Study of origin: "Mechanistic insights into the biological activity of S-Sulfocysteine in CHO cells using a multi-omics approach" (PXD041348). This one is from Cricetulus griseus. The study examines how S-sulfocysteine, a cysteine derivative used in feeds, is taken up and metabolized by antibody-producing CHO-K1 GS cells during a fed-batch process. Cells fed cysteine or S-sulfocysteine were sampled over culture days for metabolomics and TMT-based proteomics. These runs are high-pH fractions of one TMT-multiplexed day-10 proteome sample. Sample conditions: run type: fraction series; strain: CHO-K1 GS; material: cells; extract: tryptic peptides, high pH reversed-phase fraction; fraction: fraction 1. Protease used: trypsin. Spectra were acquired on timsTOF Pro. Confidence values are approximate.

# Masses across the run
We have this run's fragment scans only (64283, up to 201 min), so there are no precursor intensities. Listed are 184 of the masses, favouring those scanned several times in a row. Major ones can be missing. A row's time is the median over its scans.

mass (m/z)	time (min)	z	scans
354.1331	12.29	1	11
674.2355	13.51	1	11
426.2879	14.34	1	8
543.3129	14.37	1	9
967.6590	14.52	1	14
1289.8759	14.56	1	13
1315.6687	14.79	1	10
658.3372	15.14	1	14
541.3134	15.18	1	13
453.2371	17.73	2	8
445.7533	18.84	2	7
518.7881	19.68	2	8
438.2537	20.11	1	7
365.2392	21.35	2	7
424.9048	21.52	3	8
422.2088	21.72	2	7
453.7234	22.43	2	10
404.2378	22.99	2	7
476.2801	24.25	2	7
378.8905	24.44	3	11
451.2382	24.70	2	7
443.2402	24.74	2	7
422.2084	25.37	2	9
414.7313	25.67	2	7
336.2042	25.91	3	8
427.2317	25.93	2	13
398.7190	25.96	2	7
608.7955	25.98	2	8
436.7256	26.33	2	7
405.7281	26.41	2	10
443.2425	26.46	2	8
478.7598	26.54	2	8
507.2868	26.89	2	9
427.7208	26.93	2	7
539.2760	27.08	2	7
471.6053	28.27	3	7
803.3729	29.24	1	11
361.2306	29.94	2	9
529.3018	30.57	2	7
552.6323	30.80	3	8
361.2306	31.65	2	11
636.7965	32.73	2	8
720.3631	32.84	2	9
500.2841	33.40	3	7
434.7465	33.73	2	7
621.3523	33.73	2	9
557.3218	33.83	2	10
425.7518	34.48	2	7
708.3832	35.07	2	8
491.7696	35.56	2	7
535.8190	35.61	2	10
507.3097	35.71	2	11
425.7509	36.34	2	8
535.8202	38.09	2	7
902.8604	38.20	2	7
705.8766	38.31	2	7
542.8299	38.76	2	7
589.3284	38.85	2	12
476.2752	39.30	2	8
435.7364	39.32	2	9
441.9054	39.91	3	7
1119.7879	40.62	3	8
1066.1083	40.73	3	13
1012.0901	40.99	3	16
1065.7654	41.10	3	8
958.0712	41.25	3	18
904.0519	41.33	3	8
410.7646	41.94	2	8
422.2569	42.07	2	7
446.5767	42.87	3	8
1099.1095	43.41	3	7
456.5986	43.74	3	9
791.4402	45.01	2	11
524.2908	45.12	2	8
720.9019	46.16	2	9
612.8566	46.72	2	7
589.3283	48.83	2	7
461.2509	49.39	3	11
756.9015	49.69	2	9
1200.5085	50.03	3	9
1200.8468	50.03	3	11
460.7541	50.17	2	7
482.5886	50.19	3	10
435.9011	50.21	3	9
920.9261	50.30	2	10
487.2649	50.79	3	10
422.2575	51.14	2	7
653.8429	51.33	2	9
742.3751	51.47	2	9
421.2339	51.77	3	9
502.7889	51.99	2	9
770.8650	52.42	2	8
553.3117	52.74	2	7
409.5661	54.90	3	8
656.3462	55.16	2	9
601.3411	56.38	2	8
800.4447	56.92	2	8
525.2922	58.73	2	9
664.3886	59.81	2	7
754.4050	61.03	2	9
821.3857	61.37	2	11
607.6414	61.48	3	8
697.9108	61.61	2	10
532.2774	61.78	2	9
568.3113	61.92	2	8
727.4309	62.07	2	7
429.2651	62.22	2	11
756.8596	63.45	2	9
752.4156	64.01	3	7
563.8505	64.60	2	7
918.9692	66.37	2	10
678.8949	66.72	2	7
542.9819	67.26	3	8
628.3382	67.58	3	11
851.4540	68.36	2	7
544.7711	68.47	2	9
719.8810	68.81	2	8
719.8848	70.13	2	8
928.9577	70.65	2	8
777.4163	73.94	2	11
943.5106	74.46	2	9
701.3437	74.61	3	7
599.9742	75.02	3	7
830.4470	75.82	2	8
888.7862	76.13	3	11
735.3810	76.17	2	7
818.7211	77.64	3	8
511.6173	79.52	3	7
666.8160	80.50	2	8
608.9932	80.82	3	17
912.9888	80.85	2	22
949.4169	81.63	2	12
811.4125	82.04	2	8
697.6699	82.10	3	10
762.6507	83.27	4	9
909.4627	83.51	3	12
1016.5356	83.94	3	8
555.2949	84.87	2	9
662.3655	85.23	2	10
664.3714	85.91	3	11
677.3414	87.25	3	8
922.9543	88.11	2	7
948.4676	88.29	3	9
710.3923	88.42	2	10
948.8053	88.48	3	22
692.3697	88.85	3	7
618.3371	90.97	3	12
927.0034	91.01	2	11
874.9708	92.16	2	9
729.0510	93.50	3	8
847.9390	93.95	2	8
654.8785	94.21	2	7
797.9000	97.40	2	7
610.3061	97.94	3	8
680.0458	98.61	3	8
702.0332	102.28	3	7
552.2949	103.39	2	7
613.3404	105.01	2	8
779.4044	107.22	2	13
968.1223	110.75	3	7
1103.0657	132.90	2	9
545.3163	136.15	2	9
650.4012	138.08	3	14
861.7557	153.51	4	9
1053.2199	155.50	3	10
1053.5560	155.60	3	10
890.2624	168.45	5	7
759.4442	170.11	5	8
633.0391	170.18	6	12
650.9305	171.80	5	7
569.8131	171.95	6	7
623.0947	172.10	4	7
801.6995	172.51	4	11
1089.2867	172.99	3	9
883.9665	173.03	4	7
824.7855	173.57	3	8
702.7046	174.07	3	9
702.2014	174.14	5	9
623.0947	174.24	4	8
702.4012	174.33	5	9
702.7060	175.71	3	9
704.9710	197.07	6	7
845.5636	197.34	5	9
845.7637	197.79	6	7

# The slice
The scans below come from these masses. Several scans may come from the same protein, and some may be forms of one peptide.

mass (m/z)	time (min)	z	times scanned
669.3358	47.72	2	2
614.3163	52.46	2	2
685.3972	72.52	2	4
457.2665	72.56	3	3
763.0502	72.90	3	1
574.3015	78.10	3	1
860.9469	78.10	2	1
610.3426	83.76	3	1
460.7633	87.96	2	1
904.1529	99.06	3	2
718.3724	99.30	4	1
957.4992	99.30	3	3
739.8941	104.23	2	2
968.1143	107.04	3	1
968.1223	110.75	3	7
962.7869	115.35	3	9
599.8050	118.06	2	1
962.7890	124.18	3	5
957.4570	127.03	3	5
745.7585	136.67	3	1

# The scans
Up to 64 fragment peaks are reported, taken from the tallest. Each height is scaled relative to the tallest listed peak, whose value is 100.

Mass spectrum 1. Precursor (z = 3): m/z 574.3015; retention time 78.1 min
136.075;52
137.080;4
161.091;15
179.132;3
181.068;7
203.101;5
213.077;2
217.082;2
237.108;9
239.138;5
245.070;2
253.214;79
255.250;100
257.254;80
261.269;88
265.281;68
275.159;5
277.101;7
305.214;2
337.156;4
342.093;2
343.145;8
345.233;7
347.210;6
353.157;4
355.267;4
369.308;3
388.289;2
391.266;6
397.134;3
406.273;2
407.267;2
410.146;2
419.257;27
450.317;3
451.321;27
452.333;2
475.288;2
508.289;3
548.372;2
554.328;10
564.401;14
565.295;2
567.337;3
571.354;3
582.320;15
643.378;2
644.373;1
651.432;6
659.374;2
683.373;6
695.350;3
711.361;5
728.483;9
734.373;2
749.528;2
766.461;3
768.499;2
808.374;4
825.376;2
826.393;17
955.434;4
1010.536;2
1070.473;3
Ions assigned:
y(1) +K[+304.2071] 451.321
y(2) +L 564.401
y(3) +S 651.432
y(4) +D 766.461
y(6) +DE 1010.536
b(1) +[+304.2071]-N 419.257
b(2) +Y 582.320
b(3) +E 711.361
b(4) +D 826.393
b(5) +E 955.434
b(6) +D 1070.473
b(2)-NH3 565.295
b(4)-H2O 808.374
a(1) 391.266
a(2) 554.328
a(3) 683.373
immonium Y 136.075
cleaved tag 305.214
immonium Y iso1 137.080
Match: [+304.2071]-NYEDEDSLK[+304.2071] (high, 99%)
Source protein: DNA topoisomerase 2-alpha (TOP2A, P41515)

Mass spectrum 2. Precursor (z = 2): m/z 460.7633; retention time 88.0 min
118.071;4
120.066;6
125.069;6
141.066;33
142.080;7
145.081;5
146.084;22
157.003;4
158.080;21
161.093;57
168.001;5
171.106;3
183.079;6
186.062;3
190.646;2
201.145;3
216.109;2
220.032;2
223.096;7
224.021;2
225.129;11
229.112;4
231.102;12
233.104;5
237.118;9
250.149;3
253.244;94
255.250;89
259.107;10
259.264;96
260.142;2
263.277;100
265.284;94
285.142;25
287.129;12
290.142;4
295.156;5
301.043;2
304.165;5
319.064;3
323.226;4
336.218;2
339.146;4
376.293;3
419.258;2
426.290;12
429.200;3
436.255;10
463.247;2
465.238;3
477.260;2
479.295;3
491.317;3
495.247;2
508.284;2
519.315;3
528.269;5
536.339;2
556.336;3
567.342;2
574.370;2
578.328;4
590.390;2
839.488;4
Ions assigned: nothing assigned
Match: unknown

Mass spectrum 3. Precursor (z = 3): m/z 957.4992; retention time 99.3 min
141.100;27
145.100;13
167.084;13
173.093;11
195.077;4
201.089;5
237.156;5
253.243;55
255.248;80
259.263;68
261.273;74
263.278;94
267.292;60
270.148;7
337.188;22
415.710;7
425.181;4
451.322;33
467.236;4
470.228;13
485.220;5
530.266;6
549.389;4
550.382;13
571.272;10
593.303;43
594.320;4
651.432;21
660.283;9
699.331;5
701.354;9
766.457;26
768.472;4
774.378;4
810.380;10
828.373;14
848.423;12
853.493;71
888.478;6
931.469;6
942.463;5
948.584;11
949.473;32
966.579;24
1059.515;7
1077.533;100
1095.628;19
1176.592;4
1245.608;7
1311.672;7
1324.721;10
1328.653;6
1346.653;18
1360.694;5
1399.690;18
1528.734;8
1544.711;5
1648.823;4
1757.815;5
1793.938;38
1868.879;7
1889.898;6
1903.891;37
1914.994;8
Ions assigned:
y(1) +K[+304.2071] 451.322
y(2) +V 550.382
y(3) +T 651.432
y(4) +D 766.457
y(5) +S 853.493
y(6) +I 966.579
y(7) +E 1095.628
y(9) +TQ 1324.721
y(14) 1793.938
b(3) +[+304.2071]-C[+57.0215]GA 593.303
b(6) +PSA 848.423
b(7) +T 949.473
b(8) +Q 1077.533
b(10) +PA 1245.608
b(11) +T 1346.653
y(6)-H2O 948.584
y(14)-H2O++ 888.478
b(7)-H2O 931.469
b(8)-H2O 1059.515
b(11)-H2O 1328.653
b(12)-H2O 1399.690
b(13)-H2O 1528.734
b(15)-H2O 1757.815
AT internal 173.093
PATAET internal 571.272
Match: [+304.2071]-C[+57.0215]GAPSATQPATAETQEISDTVK[+304.2071] (high, 99%)
Source protein: Cystatin-B (Cstb, G3IKQ6)

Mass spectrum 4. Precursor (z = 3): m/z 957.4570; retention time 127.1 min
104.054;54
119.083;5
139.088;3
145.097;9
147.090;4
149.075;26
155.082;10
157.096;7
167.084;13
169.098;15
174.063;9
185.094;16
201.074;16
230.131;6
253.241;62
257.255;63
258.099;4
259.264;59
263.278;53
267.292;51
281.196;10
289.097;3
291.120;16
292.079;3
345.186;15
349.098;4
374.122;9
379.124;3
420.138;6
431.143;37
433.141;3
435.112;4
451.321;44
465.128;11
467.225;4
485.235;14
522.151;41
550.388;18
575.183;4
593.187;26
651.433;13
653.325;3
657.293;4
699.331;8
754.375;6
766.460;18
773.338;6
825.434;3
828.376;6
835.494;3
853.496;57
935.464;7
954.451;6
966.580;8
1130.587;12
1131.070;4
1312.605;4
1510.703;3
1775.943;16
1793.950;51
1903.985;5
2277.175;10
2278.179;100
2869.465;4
The same precursor as scan 3, but 28 min later. A modification may sit on another residue here, which would move the fragments between the two sites. The peaks in common include scan 3's y(1), y(2), y(3), y(4), y(5), y(6) and y(14).
Ions assigned:
y(1) +K[+304.2071] 451.321
y(2) +V 550.388
y(3) +T 651.433
y(4) +D 766.460
y(5) +S 853.496
y(6) +I 966.580
y(14) 1793.950
y(19) 2278.179
b(3) +[+42.0106]-MMC[+57.0215] 465.128
b(4) +G 522.151
b(5) +A 593.187
y(5)-H2O 835.494
y(14)-H2O 1775.943
y(15)-H2O 1903.985
y(19)-H2O++ 1130.587
y(19)-NH3++ 1131.070
b(5)-H2O 575.183
PS-CO internal 157.096
AP internal 169.098
PS internal 185.094
C[+57.0215]GA internal 289.097
MC[+57.0215] internal 292.079
MC[+57.0215]G internal 349.098
MC[+57.0215]GA internal 420.138
PSATQ internal 485.235
immonium M 104.054
Match: [+42.0106]-MMC[+57.0215]GAPSATQPATAETQEISDTVK[+304.2071] (fairly high, 90%)
Source protein: Cystatin-B (Cstb, G3IKQ6)

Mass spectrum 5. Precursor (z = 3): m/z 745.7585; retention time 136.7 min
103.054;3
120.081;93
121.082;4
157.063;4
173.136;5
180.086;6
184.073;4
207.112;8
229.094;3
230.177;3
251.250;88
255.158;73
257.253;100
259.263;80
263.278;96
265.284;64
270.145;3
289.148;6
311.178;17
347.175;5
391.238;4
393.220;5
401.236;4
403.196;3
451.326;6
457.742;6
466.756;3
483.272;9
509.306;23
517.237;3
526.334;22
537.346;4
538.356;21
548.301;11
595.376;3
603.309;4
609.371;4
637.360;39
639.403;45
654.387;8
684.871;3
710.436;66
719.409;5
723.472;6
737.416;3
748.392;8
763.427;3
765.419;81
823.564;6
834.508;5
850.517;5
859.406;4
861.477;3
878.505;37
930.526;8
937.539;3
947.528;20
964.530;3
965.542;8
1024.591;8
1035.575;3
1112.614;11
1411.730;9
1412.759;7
Ions assigned:
y(1) +K[+304.2071] 451.326
y(2) +S 538.356
y(3) +T 639.403
y(4) +A 710.436
y(7) +NSI 1024.591
y(14)++ 937.539
b(2) +[+304.2071]-GF 509.306
b(3) +Q 637.360
b(4) +Q 765.419
b(5) +I 878.505
b(6) +S 965.542
b(7) +F 1112.614
b(10) +VNS 1412.759
b(4)-NH3 748.392
b(5)-NH3 861.477
b(6)-H2O 947.528
a(3) 609.371
a(5) 850.517
immonium F 120.081
Match: [+304.2071]-GFQQISFVNSIATSK[+304.2071] (high, 99%)
Source protein: DNA topoisomerase 2-alpha (TOP2A, P41515)

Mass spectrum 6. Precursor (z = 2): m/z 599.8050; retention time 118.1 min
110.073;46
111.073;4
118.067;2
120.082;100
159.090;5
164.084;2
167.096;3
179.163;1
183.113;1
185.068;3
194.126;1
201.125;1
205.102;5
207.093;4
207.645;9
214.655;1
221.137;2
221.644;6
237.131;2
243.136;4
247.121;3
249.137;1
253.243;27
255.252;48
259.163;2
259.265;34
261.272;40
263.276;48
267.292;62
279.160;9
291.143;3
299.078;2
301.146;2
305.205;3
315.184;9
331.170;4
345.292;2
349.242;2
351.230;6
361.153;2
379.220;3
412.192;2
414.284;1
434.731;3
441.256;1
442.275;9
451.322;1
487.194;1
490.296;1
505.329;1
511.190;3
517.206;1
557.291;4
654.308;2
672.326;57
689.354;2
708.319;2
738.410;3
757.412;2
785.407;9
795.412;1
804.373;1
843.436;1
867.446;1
Ions assigned:
b(1) +[+304.2071]-H 442.275
b(2) +D 557.291
b(3) +D 672.326
b(4) +L 785.407
b(3)-H2O 654.308
b(5)-H2O++ 434.731
a(1) 414.284
a(4) 757.412
immonium H 110.073
immonium F 120.082
Match: [+304.2071]-HDDLTFF (medium, 80%)
Source protein: Cystatin-B (Cstb, G3IKQ6), if the peptide is right

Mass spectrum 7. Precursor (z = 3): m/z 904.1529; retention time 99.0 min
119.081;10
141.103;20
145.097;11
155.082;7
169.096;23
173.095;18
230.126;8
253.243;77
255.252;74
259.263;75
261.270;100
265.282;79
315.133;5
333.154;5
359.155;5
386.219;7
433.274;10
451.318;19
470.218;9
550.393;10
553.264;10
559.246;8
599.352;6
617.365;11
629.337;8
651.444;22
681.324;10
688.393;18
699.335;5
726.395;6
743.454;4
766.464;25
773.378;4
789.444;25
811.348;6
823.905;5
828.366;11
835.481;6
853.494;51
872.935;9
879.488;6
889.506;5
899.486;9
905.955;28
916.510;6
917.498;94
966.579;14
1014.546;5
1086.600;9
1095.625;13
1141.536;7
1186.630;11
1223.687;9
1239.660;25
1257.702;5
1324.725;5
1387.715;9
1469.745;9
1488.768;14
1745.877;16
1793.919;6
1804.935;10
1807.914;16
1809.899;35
Against scan 3, the neutral mass is about 160.04 Da lighter. The peaks in common include that scan's y(2), y(3), y(4), y(5), y(6), y(7), y(9) and y(14). Moved by the same mass: scan 3's b(3) to 433.274 (b(2) here), b(6) to 688.393 (b(5) here), b(7) to 789.444 (b(6) here), b(8) to 917.498 (b(7) here), b(11) to 1186.630 (b(10) here).
Ions assigned:
y(1) +K[+304.2071] 451.318
y(2) +V 550.393
y(3) +T 651.444
y(4) +D 766.464
y(5) +S 853.494
y(6) +I 966.579
y(7) +E 1095.625
y(8) +Q 1223.687
y(9) +T 1324.725
y(14) 1793.919
b(2) +[+304.2071]-GA 433.274
b(4) +PS 617.365
b(5) +A 688.393
b(6) +T 789.444
b(7) +Q 917.498
b(8) +P 1014.546
b(10) +AT 1186.630
y(5)-H2O 835.481
b(4)-H2O 599.352
b(7)-H2O 899.486
b(11)-H2O 1239.660
b(13)-H2O 1469.745
a(7) 889.506
ETQ internal 359.155
Match: [+304.2071]-GAPSATQPATAETQEISDTVK[+304.2071] (high, 99%)
Source protein: Cystatin-B (Cstb, G3IKQ6)

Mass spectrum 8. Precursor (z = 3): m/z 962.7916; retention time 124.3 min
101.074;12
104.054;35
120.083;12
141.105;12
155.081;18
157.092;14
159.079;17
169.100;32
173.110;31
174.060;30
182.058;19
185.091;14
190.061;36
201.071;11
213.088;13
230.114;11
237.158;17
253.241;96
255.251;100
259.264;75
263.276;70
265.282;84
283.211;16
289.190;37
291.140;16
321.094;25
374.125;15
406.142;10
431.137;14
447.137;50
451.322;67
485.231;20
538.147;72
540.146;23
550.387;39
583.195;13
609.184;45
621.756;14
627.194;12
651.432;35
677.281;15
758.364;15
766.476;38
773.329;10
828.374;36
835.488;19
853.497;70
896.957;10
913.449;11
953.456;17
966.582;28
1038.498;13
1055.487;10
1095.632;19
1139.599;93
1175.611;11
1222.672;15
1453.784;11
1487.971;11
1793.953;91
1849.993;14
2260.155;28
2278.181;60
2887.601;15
Against scan 4, this peptide measures about 16.00 Da heavier. Shared peaks include scan 4's y(1), y(2), y(3), y(4), y(5), y(6), y(14) and y(19). Moved by the same mass: scan 4's b(4) to 538.147, b(5) to 609.184.
Ions assigned:
y(1) +K[+304.2071] 451.322
y(2) +V 550.387
y(3) +T 651.432
y(4) +D 766.476
y(5) +S 853.497
y(6) +I 966.582
y(7) +E 1095.632
y(10) +ETQ 1453.784
y(14) 1793.953
y(19) 2278.181
y(19)++ 1139.599
b(1) +[+42.0106]-M 174.060
b(2) +M[+15.9949] 321.094
b(4) +C[+57.0215]G 538.147
b(5) +A 609.184
y(5)-H2O 835.488
y(19)-H2O 2260.155
PS internal 185.091
TQ internal 230.114
immonium M 104.054
Match: [+42.0106]-MM[+15.9949]C[+57.0215]GAPSATQPATAETQEISDTVK[+304.2071] (fairly high, 85%); alternatively [+42.0106]-M[+15.9949]MC[+57.0215]GAPSATQPATAETQEISDTVK[+304.2071] (very low, 10%)
Source protein: Cystatin-B (Cstb, G3IKQ6)

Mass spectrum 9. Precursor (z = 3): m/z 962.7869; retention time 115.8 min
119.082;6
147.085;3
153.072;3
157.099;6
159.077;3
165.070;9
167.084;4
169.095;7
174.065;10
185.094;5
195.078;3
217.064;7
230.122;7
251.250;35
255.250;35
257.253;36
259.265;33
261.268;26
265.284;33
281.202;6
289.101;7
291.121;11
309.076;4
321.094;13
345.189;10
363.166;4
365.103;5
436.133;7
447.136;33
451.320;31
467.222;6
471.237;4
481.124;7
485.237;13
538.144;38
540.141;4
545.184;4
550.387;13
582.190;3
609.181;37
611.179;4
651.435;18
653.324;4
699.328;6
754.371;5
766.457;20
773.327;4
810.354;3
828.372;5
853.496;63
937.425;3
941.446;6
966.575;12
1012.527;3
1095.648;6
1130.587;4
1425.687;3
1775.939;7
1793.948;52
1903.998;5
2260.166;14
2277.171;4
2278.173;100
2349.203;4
The same precursor as scan 8, but 8 min earlier. A modification may sit on another residue here, which would move the fragments between the two sites. The peaks in common include scan 8's b(5), y(1), y(2), y(3), y(5), y(6), y(14) and y(19).
Ions assigned:
y(1) +K[+304.2071] 451.320
y(2) +V 550.387
y(3) +T 651.435
y(4) +D 766.457
y(5) +S 853.496
y(6) +I 966.575
y(14) 1793.948
y(19) 2278.173
y(20) +A 2349.203
b(2) +[+42.0106]-M[+15.9949]M 321.094
b(3) +C[+57.0215] 481.124
b(4) +G 538.144
b(5) +A 609.181
y(14)-H2O 1775.939
y(15)-H2O 1903.998
y(19)-H2O 2260.166
y(19)-H2O++ 1130.587
b(5)-CH4SO 545.184
SA internal 159.077
AP internal 169.095
PSATQ internal 485.237
Match: [+42.0106]-M[+15.9949]MC[+57.0215]GAPSATQPATAETQEISDTVK[+304.2071] (low, 55%); alternatively [+42.0106]-MM[+15.9949]C[+57.0215]GAPSATQPATAETQEISDTVK[+304.2071] (very low, 35%)
Source protein: Cystatin-B (Cstb, G3IKQ6)

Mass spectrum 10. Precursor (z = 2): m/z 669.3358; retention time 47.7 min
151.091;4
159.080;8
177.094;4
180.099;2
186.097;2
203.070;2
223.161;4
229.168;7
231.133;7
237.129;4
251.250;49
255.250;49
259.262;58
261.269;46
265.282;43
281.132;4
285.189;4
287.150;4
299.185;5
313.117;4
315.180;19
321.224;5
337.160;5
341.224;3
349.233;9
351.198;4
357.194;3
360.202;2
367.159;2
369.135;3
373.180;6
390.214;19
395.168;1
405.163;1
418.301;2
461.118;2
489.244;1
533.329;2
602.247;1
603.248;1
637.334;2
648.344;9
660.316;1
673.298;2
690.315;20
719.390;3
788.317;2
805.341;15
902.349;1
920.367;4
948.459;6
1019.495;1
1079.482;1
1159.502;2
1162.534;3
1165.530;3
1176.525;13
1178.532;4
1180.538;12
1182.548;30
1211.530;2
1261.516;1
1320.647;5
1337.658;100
Ions assigned:
y(4) 390.214
y(7) +AND 690.315
y(8) +D 805.341
y(9) +D 920.367
b(1) +[+304.2071]-L 418.301
b(2) +D 533.329
b(3) +D 648.344
b(4) +A 719.390
b(6) +ND 948.459
b(7) +A 1019.495
y(4)-NH3 373.180
y(6)-NH3 602.247
y(7)-NH3 673.298
y(8)-NH3 788.317
y(9)-H2O 902.349
precursor 1337.658
Match: [+304.2071]-LDDANDAGSR (fairly high, 90%)
Source protein: DNA topoisomerase 2-alpha (TOP2A, P41515)

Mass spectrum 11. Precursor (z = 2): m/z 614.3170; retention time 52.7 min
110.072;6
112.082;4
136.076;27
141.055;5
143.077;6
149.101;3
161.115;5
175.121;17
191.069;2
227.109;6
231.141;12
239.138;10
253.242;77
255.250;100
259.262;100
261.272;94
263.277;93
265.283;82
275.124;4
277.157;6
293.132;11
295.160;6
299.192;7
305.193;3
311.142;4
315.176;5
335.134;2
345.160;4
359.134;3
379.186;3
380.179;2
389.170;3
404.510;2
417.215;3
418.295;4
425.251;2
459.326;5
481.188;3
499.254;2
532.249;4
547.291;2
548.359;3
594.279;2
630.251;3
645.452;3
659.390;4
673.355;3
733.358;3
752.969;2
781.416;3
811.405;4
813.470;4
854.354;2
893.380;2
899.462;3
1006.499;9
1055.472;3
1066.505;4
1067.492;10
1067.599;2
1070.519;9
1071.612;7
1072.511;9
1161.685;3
Ions assigned:
y(1) +R 175.121
y(3) +NQ 417.215
y(4) +D 532.249
b(1) +[+304.2071]-L 418.295
b(4) +YDD 811.405
y(5)-NH3 630.251
immonium Y 136.076
Match: [+304.2071]-LYDDNQR (very low, 30%)
Source protein: DNA topoisomerase 2-alpha (TOP2A, P41515), if the peptide is right

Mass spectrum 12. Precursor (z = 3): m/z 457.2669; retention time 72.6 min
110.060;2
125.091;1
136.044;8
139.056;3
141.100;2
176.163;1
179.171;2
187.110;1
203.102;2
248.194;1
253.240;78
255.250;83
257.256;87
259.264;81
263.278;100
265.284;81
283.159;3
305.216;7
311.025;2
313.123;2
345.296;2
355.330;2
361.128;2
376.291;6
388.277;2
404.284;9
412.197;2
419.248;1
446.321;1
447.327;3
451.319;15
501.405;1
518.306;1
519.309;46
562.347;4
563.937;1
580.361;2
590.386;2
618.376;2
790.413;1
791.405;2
Ions assigned:
y(1) +K[+304.2071] 451.319
y(2) +E 580.361
b(1) +[+304.2071]-V 404.284
b(2) +D 519.309
b(3) +V 618.376
y(2)-H2O 562.347
a(1) 376.291
a(3) 590.386
cleaved tag 305.216
Match: [+304.2071]-VDVGDEK[+304.2071] (fairly high, 90%)
Source protein: Cystatin-B (Cstb, G3IKQ6)

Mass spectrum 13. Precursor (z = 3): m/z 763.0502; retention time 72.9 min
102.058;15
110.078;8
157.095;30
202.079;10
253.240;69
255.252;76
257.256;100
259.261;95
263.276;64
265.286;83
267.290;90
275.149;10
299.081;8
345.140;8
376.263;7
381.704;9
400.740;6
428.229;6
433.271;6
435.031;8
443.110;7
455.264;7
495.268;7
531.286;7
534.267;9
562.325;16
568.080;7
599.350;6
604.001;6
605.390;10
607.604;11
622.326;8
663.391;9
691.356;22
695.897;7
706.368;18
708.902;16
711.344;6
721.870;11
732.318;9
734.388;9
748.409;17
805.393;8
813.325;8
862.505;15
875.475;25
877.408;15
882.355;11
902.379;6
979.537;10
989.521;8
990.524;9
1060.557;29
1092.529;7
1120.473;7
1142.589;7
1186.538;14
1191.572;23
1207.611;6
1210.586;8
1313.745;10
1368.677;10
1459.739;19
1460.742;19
Ions assigned: nothing assigned
Match: not identified

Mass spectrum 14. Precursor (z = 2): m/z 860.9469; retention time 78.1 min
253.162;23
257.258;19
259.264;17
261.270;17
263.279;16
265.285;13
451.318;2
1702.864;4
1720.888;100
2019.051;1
Ions assigned:
y(1) +K[+304.2071] 451.318
precursor 1720.888
Match: [+304.2071]-NYEDEDSLK[+304.2071] (low, 60%)
Source protein: DNA topoisomerase 2-alpha (TOP2A, P41515), if the peptide is right

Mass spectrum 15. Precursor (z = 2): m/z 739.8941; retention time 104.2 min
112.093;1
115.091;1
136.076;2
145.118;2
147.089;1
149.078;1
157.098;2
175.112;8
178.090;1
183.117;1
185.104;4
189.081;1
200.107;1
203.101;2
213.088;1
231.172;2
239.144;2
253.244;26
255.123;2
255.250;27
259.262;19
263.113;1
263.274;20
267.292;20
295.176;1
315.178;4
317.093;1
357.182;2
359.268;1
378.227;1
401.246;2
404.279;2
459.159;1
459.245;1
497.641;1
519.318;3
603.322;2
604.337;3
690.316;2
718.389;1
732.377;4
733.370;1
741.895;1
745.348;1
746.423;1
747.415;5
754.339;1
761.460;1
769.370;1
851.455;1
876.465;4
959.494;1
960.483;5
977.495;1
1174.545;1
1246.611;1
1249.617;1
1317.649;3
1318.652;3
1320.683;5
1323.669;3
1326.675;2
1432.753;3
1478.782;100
Ions assigned:
y(5) 603.322
y(6) +E 732.377
y(8) +LD 960.483
b(1) +[+304.2071]-V 404.279
b(2) +D 519.318
b(4) +LD 747.415
b(5) +E 876.465
b(6) +T 977.495
b(6)-H2O 959.494
precursor 1478.782
Match: [+304.2071]-VDLDETMVPR (fairly high, 90%)
Source protein: DNA topoisomerase 2-alpha (TOP2A, P41515)

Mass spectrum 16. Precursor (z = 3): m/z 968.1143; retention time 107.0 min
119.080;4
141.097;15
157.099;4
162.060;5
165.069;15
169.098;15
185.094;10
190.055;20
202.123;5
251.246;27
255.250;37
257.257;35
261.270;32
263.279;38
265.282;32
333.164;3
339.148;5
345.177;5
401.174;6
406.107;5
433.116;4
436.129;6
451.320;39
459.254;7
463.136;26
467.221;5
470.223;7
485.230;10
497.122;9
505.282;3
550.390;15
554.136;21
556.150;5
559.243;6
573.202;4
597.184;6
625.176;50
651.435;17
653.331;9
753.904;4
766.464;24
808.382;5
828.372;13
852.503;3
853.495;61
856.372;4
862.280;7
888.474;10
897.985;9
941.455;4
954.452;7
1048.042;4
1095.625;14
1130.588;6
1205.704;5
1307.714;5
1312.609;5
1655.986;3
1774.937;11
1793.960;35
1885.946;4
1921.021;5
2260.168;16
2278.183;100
Relative to scan 8, the neutral mass is about 15.97 Da heavier. Shared peaks include that scan's y(1), y(2), y(3), y(4), y(5), y(7), y(14) and y(19).
Ions assigned:
y(1) +K[+304.2071] 451.320
y(2) +V 550.390
y(3) +T 651.435
y(4) +D 766.464
y(5) +S 853.495
y(7) +EI 1095.625
y(14) 1793.960
y(19) 2278.183
b(1) +[+42.0106]-M[+15.9949] 190.055
b(3) +M[+15.9949]C[+57.0215] 497.122
b(4) +G 554.136
b(5) +A 625.176
y(9)-NH3 1307.714
y(11)-H2O++ 753.904
y(14)-H2O++ 888.474
y(19)-H2O 2260.168
y(19)-H2O++ 1130.588
b(8)-H2O 862.280
a(1) 162.060
a(5) 597.184
PS-CO internal 157.099
AP internal 169.098
PS internal 185.094
PATAE internal 470.223
Match: [+42.0106]-M[+15.9949]M[+15.9949]C[+57.0215]GAPSATQPATAETQEISDTVK[+304.2071] (fairly high, 90%)
Source protein: Cystatin-B (Cstb, G3IKQ6)

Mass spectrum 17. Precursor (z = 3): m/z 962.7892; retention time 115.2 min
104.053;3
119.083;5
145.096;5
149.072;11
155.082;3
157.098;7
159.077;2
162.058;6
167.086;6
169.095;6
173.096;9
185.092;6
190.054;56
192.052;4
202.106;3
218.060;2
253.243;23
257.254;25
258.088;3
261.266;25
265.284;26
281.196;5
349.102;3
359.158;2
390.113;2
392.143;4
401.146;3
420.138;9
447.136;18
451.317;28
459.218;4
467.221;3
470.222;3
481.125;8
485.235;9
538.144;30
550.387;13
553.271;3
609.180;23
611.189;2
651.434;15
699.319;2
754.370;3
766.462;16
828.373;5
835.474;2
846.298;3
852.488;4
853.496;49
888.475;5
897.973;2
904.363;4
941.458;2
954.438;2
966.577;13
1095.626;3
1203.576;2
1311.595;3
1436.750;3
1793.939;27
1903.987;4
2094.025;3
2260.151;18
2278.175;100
Same precursor as scan 8, but 9 min earlier. A modification may sit on another residue here, which would move the fragments between the two sites. The peaks in common include scan 8's y(2), y(3), y(4), y(5), y(6), y(7), y(14) and y(19).
Ions assigned:
y(1) +K[+304.2071] 451.317
y(2) +V 550.387
y(3) +T 651.434
y(4) +D 766.462
y(5) +S 853.496
y(6) +I 966.577
y(7) +E 1095.626
y(14) 1793.939
y(19) 2278.175
b(1) +[+42.0106]-M[+15.9949] 190.054
b(3) +MC[+57.0215] 481.125
b(4) +G 538.144
b(5) +A 609.180
y(5)-H2O 835.474
y(10)-NH3 1436.750
y(14)-H2O++ 888.475
y(15)-H2O 1903.987
y(19)-H2O 2260.151
b(8)-H2O 846.298
a(1) 162.058
precursor-CH4SO+++ 941.458
PS-CO internal 157.098
SA internal 159.077
AP internal 169.095
PS internal 185.092
C[+57.0215]G internal 218.060
MC[+57.0215]G internal 349.102
ETQ internal 359.158
MC[+57.0215]GA internal 420.138
PATAE internal 470.222
PSATQ internal 485.235
immonium M 104.053
Match: [+42.0106]-M[+15.9949]MC[+57.0215]GAPSATQPATAETQEISDTVK[+304.2071] (fairly high, 90%); alternatively [+42.0106]-MM[+15.9949]C[+57.0215]GAPSATQPATAETQEISDTVK[+304.2071] (very low, 5%)
Source protein: Cystatin-B (Cstb, G3IKQ6)

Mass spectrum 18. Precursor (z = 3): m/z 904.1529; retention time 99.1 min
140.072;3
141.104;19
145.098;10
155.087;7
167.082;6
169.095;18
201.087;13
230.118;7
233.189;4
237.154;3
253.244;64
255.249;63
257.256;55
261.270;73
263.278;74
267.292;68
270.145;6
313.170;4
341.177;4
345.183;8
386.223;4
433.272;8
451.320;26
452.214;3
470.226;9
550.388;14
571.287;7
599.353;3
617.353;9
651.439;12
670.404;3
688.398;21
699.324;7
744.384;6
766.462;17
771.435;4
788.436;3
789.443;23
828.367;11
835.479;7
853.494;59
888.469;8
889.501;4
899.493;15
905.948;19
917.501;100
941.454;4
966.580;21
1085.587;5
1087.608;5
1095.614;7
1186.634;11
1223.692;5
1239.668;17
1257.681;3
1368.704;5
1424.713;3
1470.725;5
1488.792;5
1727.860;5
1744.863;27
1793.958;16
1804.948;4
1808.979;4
Same precursor as scan 7 and at about the same time. The peaks in common include scan 7's y(1), y(2), y(3), y(4), y(5), y(6), y(7) and y(8).
Ions assigned:
y(1) +K[+304.2071] 451.320
y(2) +V 550.388
y(3) +T 651.439
y(4) +D 766.462
y(5) +S 853.494
y(6) +I 966.580
y(7) +E 1095.614
y(8) +Q 1223.692
y(14) 1793.958
b(2) +[+304.2071]-GA 433.272
b(4) +PS 617.353
b(5) +A 688.398
b(6) +T 789.443
b(7) +Q 917.501
b(9) +PA 1085.587
b(10) +T 1186.634
b(11) +A 1257.681
b(15) 1744.863
y(5)-H2O 835.479
y(14)-H2O++ 888.469
b(4)-H2O 599.353
b(6)-H2O 771.435
b(7)-H2O 899.493
b(11)-H2O 1239.668
b(12)-H2O 1368.704
b(13)-NH3 1470.725
b(15)-NH3 1727.860
a(7) 889.501
AE internal 201.087
PAT internal 270.145
PATAE internal 470.226
Match: [+304.2071]-GAPSATQPATAETQEISDTVK[+304.2071] (high, 99%)
Source protein: Cystatin-B (Cstb, G3IKQ6)

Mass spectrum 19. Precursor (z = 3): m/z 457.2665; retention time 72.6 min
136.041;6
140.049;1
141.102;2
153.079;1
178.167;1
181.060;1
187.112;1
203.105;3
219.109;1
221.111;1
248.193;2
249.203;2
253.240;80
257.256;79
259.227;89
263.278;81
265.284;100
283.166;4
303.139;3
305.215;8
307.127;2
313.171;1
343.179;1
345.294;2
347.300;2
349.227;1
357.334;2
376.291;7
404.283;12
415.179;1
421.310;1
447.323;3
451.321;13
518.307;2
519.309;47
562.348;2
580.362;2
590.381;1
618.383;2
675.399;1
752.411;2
The same precursor as scan 12 and at about the same time. Shared peaks include scan 12's b(1), b(2), b(3), y(1) and y(2).
Ions assigned:
y(1) +K[+304.2071] 451.321
y(2) +E 580.362
y(4) +GD 752.411
b(1) +[+304.2071]-V 404.283
b(2) +D 519.309
b(3) +V 618.383
b(4) +G 675.399
y(2)-H2O 562.348
a(1) 376.291
a(3) 590.381
cleaved tag 305.215
Match: [+304.2071]-VDVGDEK[+304.2071] (high, 99%)
Source protein: Cystatin-B (Cstb, G3IKQ6)

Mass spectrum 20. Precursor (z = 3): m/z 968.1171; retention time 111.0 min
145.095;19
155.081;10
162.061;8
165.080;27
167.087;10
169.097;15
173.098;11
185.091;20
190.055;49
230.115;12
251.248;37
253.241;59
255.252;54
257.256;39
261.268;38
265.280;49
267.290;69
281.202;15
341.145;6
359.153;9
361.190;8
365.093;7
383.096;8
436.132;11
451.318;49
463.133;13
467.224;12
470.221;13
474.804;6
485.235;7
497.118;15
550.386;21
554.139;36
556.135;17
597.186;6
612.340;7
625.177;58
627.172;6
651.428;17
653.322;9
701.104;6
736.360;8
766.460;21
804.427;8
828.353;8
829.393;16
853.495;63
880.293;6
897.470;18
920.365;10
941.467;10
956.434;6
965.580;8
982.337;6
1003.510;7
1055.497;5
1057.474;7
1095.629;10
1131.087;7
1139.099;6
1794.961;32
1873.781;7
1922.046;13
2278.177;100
The same precursor as scan 16, but 4 min later. Recurring here: that scan's b(5), y(1), y(2), y(3), y(4), y(5), y(7) and y(19).
Ions assigned:
y(1) +K[+304.2071] 451.318
y(2) +V 550.386
y(3) +T 651.428
y(4) +D 766.460
y(5) +S 853.495
y(7) +EI 1095.629
y(8)++ +Q 612.340
y(14)++ 897.470
y(19) 2278.177
b(1) +[+42.0106]-M[+15.9949] 190.055
b(3) +M[+15.9949]C[+57.0215] 497.118
b(4) +G 554.139
b(5) +A 625.177
b(8) +PSA 880.293
y(12)-H2O++ 804.427
y(16)-NH3++ 1003.510
y(19)-NH3++ 1131.087
a(1) 162.061
ETQ-H2O internal 341.145
ETQ internal 359.153
M[+15.9949]C[+57.0215]G internal 365.093
M[+15.9949]C[+57.0215]GA internal 436.132
PATAE internal 470.221
PSATQ internal 485.235
Match: [+42.0106]-M[+15.9949]M[+15.9949]C[+57.0215]GAPSATQPATAETQEISDTVK[+304.2071] (high, 99%)
Source protein: Cystatin-B (Cstb, G3IKQ6)

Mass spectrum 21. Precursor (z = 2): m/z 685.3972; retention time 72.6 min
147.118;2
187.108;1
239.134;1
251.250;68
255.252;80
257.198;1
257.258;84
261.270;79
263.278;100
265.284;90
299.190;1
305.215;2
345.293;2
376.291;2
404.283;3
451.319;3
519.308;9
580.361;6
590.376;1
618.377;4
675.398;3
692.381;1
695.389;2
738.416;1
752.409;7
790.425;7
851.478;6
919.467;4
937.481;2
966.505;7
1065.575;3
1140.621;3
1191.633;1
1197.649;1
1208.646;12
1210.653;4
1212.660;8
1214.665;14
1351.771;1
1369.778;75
The same neutral mass as scan 12, at another charge and at about the same time. Recurring here: scan 12's b(1), b(2), b(3), y(1) and y(2).
Ions assigned:
y(1) +K[+304.2071] 451.319
y(2) +E 580.361
y(3) +D 695.389
y(4) +G 752.409
y(5) +V 851.478
y(6) +D 966.505
b(1) +[+304.2071]-V 404.283
b(2) +D 519.308
b(3) +V 618.377
b(4) +G 675.398
b(5) +D 790.425
b(6) +E 919.467
a(1) 376.291
a(3) 590.376
precursor 1369.778
cleaved tag 305.215
Match: [+304.2071]-VDVGDEK[+304.2071] (fairly high, 90%)
Source protein: Cystatin-B (Cstb, G3IKQ6)

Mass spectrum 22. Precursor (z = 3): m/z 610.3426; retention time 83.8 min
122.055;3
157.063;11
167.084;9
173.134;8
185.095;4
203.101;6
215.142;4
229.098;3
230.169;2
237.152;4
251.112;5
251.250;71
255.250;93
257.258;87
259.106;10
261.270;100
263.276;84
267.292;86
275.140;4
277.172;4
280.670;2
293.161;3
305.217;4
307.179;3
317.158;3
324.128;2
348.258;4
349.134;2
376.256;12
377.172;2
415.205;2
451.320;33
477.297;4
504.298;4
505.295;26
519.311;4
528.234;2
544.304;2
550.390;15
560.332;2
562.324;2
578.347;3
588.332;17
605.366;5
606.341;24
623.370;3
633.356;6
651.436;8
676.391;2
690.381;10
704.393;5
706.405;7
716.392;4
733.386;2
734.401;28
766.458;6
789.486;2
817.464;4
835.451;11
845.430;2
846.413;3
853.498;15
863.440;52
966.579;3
Compared with scan 7, this peptide measures about 881.43 Da lighter. Recurring here: that scan's y(1), y(2), y(3), y(4), y(5) and y(6).
Ions assigned:
y(1) +K[+304.2071] 451.320
y(2) +V 550.390
y(3) +T 651.436
y(4) +D 766.458
y(5) +S 853.498
y(6) +I 966.579
b(1) +[+304.2071]-A 376.256
b(2) +E 505.295
b(3) +T 606.341
b(4) +Q 734.401
b(5) +E 863.440
b(3)-H2O 588.332
b(4)-H2O 716.392
b(5)-H2O 845.430
b(5)-NH3 846.413
a(1) 348.258
a(2) 477.297
a(3) 578.347
a(4) 706.405
a(5) 835.451
cleaved tag 305.217
Match: [+304.2071]-AETQEISDTVK[+304.2071] (high, 99%)
Source protein: Cystatin-B (Cstb, G3IKQ6)

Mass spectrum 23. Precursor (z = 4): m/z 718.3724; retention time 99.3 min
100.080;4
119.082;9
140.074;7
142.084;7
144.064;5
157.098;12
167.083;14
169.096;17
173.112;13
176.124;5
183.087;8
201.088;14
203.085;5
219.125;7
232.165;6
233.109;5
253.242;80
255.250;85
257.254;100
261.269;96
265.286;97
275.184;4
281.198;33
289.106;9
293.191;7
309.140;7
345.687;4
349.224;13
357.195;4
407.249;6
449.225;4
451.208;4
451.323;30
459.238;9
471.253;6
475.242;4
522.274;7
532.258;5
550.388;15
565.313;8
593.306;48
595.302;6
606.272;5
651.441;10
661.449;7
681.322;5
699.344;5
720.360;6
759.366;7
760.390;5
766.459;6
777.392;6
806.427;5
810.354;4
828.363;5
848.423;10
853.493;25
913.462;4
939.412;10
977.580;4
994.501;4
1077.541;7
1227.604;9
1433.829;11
The same neutral mass as scan 3, at another charge and at about the same time. Shared peaks include that scan's b(3), b(6), b(8), y(1), y(2), y(3), y(4) and y(5).
Ions assigned:
y(1) +K[+304.2071] 451.323
y(2) +V 550.388
y(3) +T 651.441
y(4) +D 766.459
y(5) +S 853.493
b(2) +[+304.2071]-C[+57.0215]G 522.274
b(3) +A 593.306
b(5) +PS 777.392
b(6) +A 848.423
b(8) +TQ 1077.541
b(5)-H2O 759.366
b(10)-H2O 1227.604
a(3) 565.313
Match: [+304.2071]-C[+57.0215]GAPSATQPATAETQEISDTVK[+304.2071] (fairly high, 90%)
Source protein: Cystatin-B (Cstb, G3IKQ6)

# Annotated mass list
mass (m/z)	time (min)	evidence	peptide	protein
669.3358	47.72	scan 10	[+304.2071]-LDDANDAGSR	TOP2A
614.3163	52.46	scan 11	[+304.2071]-LYDDNQR (only a guess)	TOP2A, if the peptide is right
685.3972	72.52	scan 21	[+304.2071]-VDVGDEK[+304.2071]	Cstb
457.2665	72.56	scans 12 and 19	[+304.2071]-VDVGDEK[+304.2071]	Cstb
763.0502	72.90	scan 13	unlabelled	-
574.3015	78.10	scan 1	[+304.2071]-NYEDEDSLK[+304.2071]	TOP2A
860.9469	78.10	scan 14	[+304.2071]-NYEDEDSLK[+304.2071] (uncertain)	TOP2A, if the peptide is right
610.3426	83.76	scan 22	[+304.2071]-AETQEISDTVK[+304.2071]	Cstb
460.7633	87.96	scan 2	unlabelled	-
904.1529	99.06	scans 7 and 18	[+304.2071]-GAPSATQPATAETQEISDTVK[+304.2071]	Cstb
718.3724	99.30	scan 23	[+304.2071]-C[+57.0215]GAPSATQPATAETQEISDTVK[+304.2071]	Cstb
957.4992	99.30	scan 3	[+304.2071]-C[+57.0215]GAPSATQPATAETQEISDTVK[+304.2071]	Cstb
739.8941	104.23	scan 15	[+304.2071]-VDLDETMVPR	TOP2A
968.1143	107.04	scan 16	[+42.0106]-M[+15.9949]M[+15.9949]C[+57.0215]GAPSATQPATAETQEISDTVK[+304.2071]	Cstb
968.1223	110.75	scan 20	[+42.0106]-M[+15.9949]M[+15.9949]C[+57.0215]GAPSATQPATAETQEISDTVK[+304.2071]	Cstb
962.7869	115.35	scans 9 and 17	[+42.0106]-M[+15.9949]MC[+57.0215]GAPSATQPATAETQEISDTVK[+304.2071] (site uncertain)	Cstb
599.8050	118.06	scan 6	[+304.2071]-HDDLTFF (uncertain)	Cstb, if the peptide is right
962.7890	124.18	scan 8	[+42.0106]-MM[+15.9949]C[+57.0215]GAPSATQPATAETQEISDTVK[+304.2071] (site uncertain)	Cstb
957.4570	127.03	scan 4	[+42.0106]-MMC[+57.0215]GAPSATQPATAETQEISDTVK[+304.2071]	Cstb
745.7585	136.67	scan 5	[+304.2071]-GFQQISFVNSIATSK[+304.2071]	TOP2A

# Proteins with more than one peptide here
- Scans 1, 5, 10 and 15: 4 peptides of DNA topoisomerase 2-alpha (TOP2A, P41515). These scans cover residues 306-320, 440-449, 520-528 and 1495-1504 of its 1526 residues. Scans 11 and 14 may belong here too.
- Scans 3, 4, 7, 8, 9, 12, 16, 17, 18, 19, 20, 21, 22 and 23: 5 peptides of Cystatin-B (Cstb, G3IKQ6). These scans cover residues 1-24 and 57-63 of its 98 residues. Scan 6 may belong here too.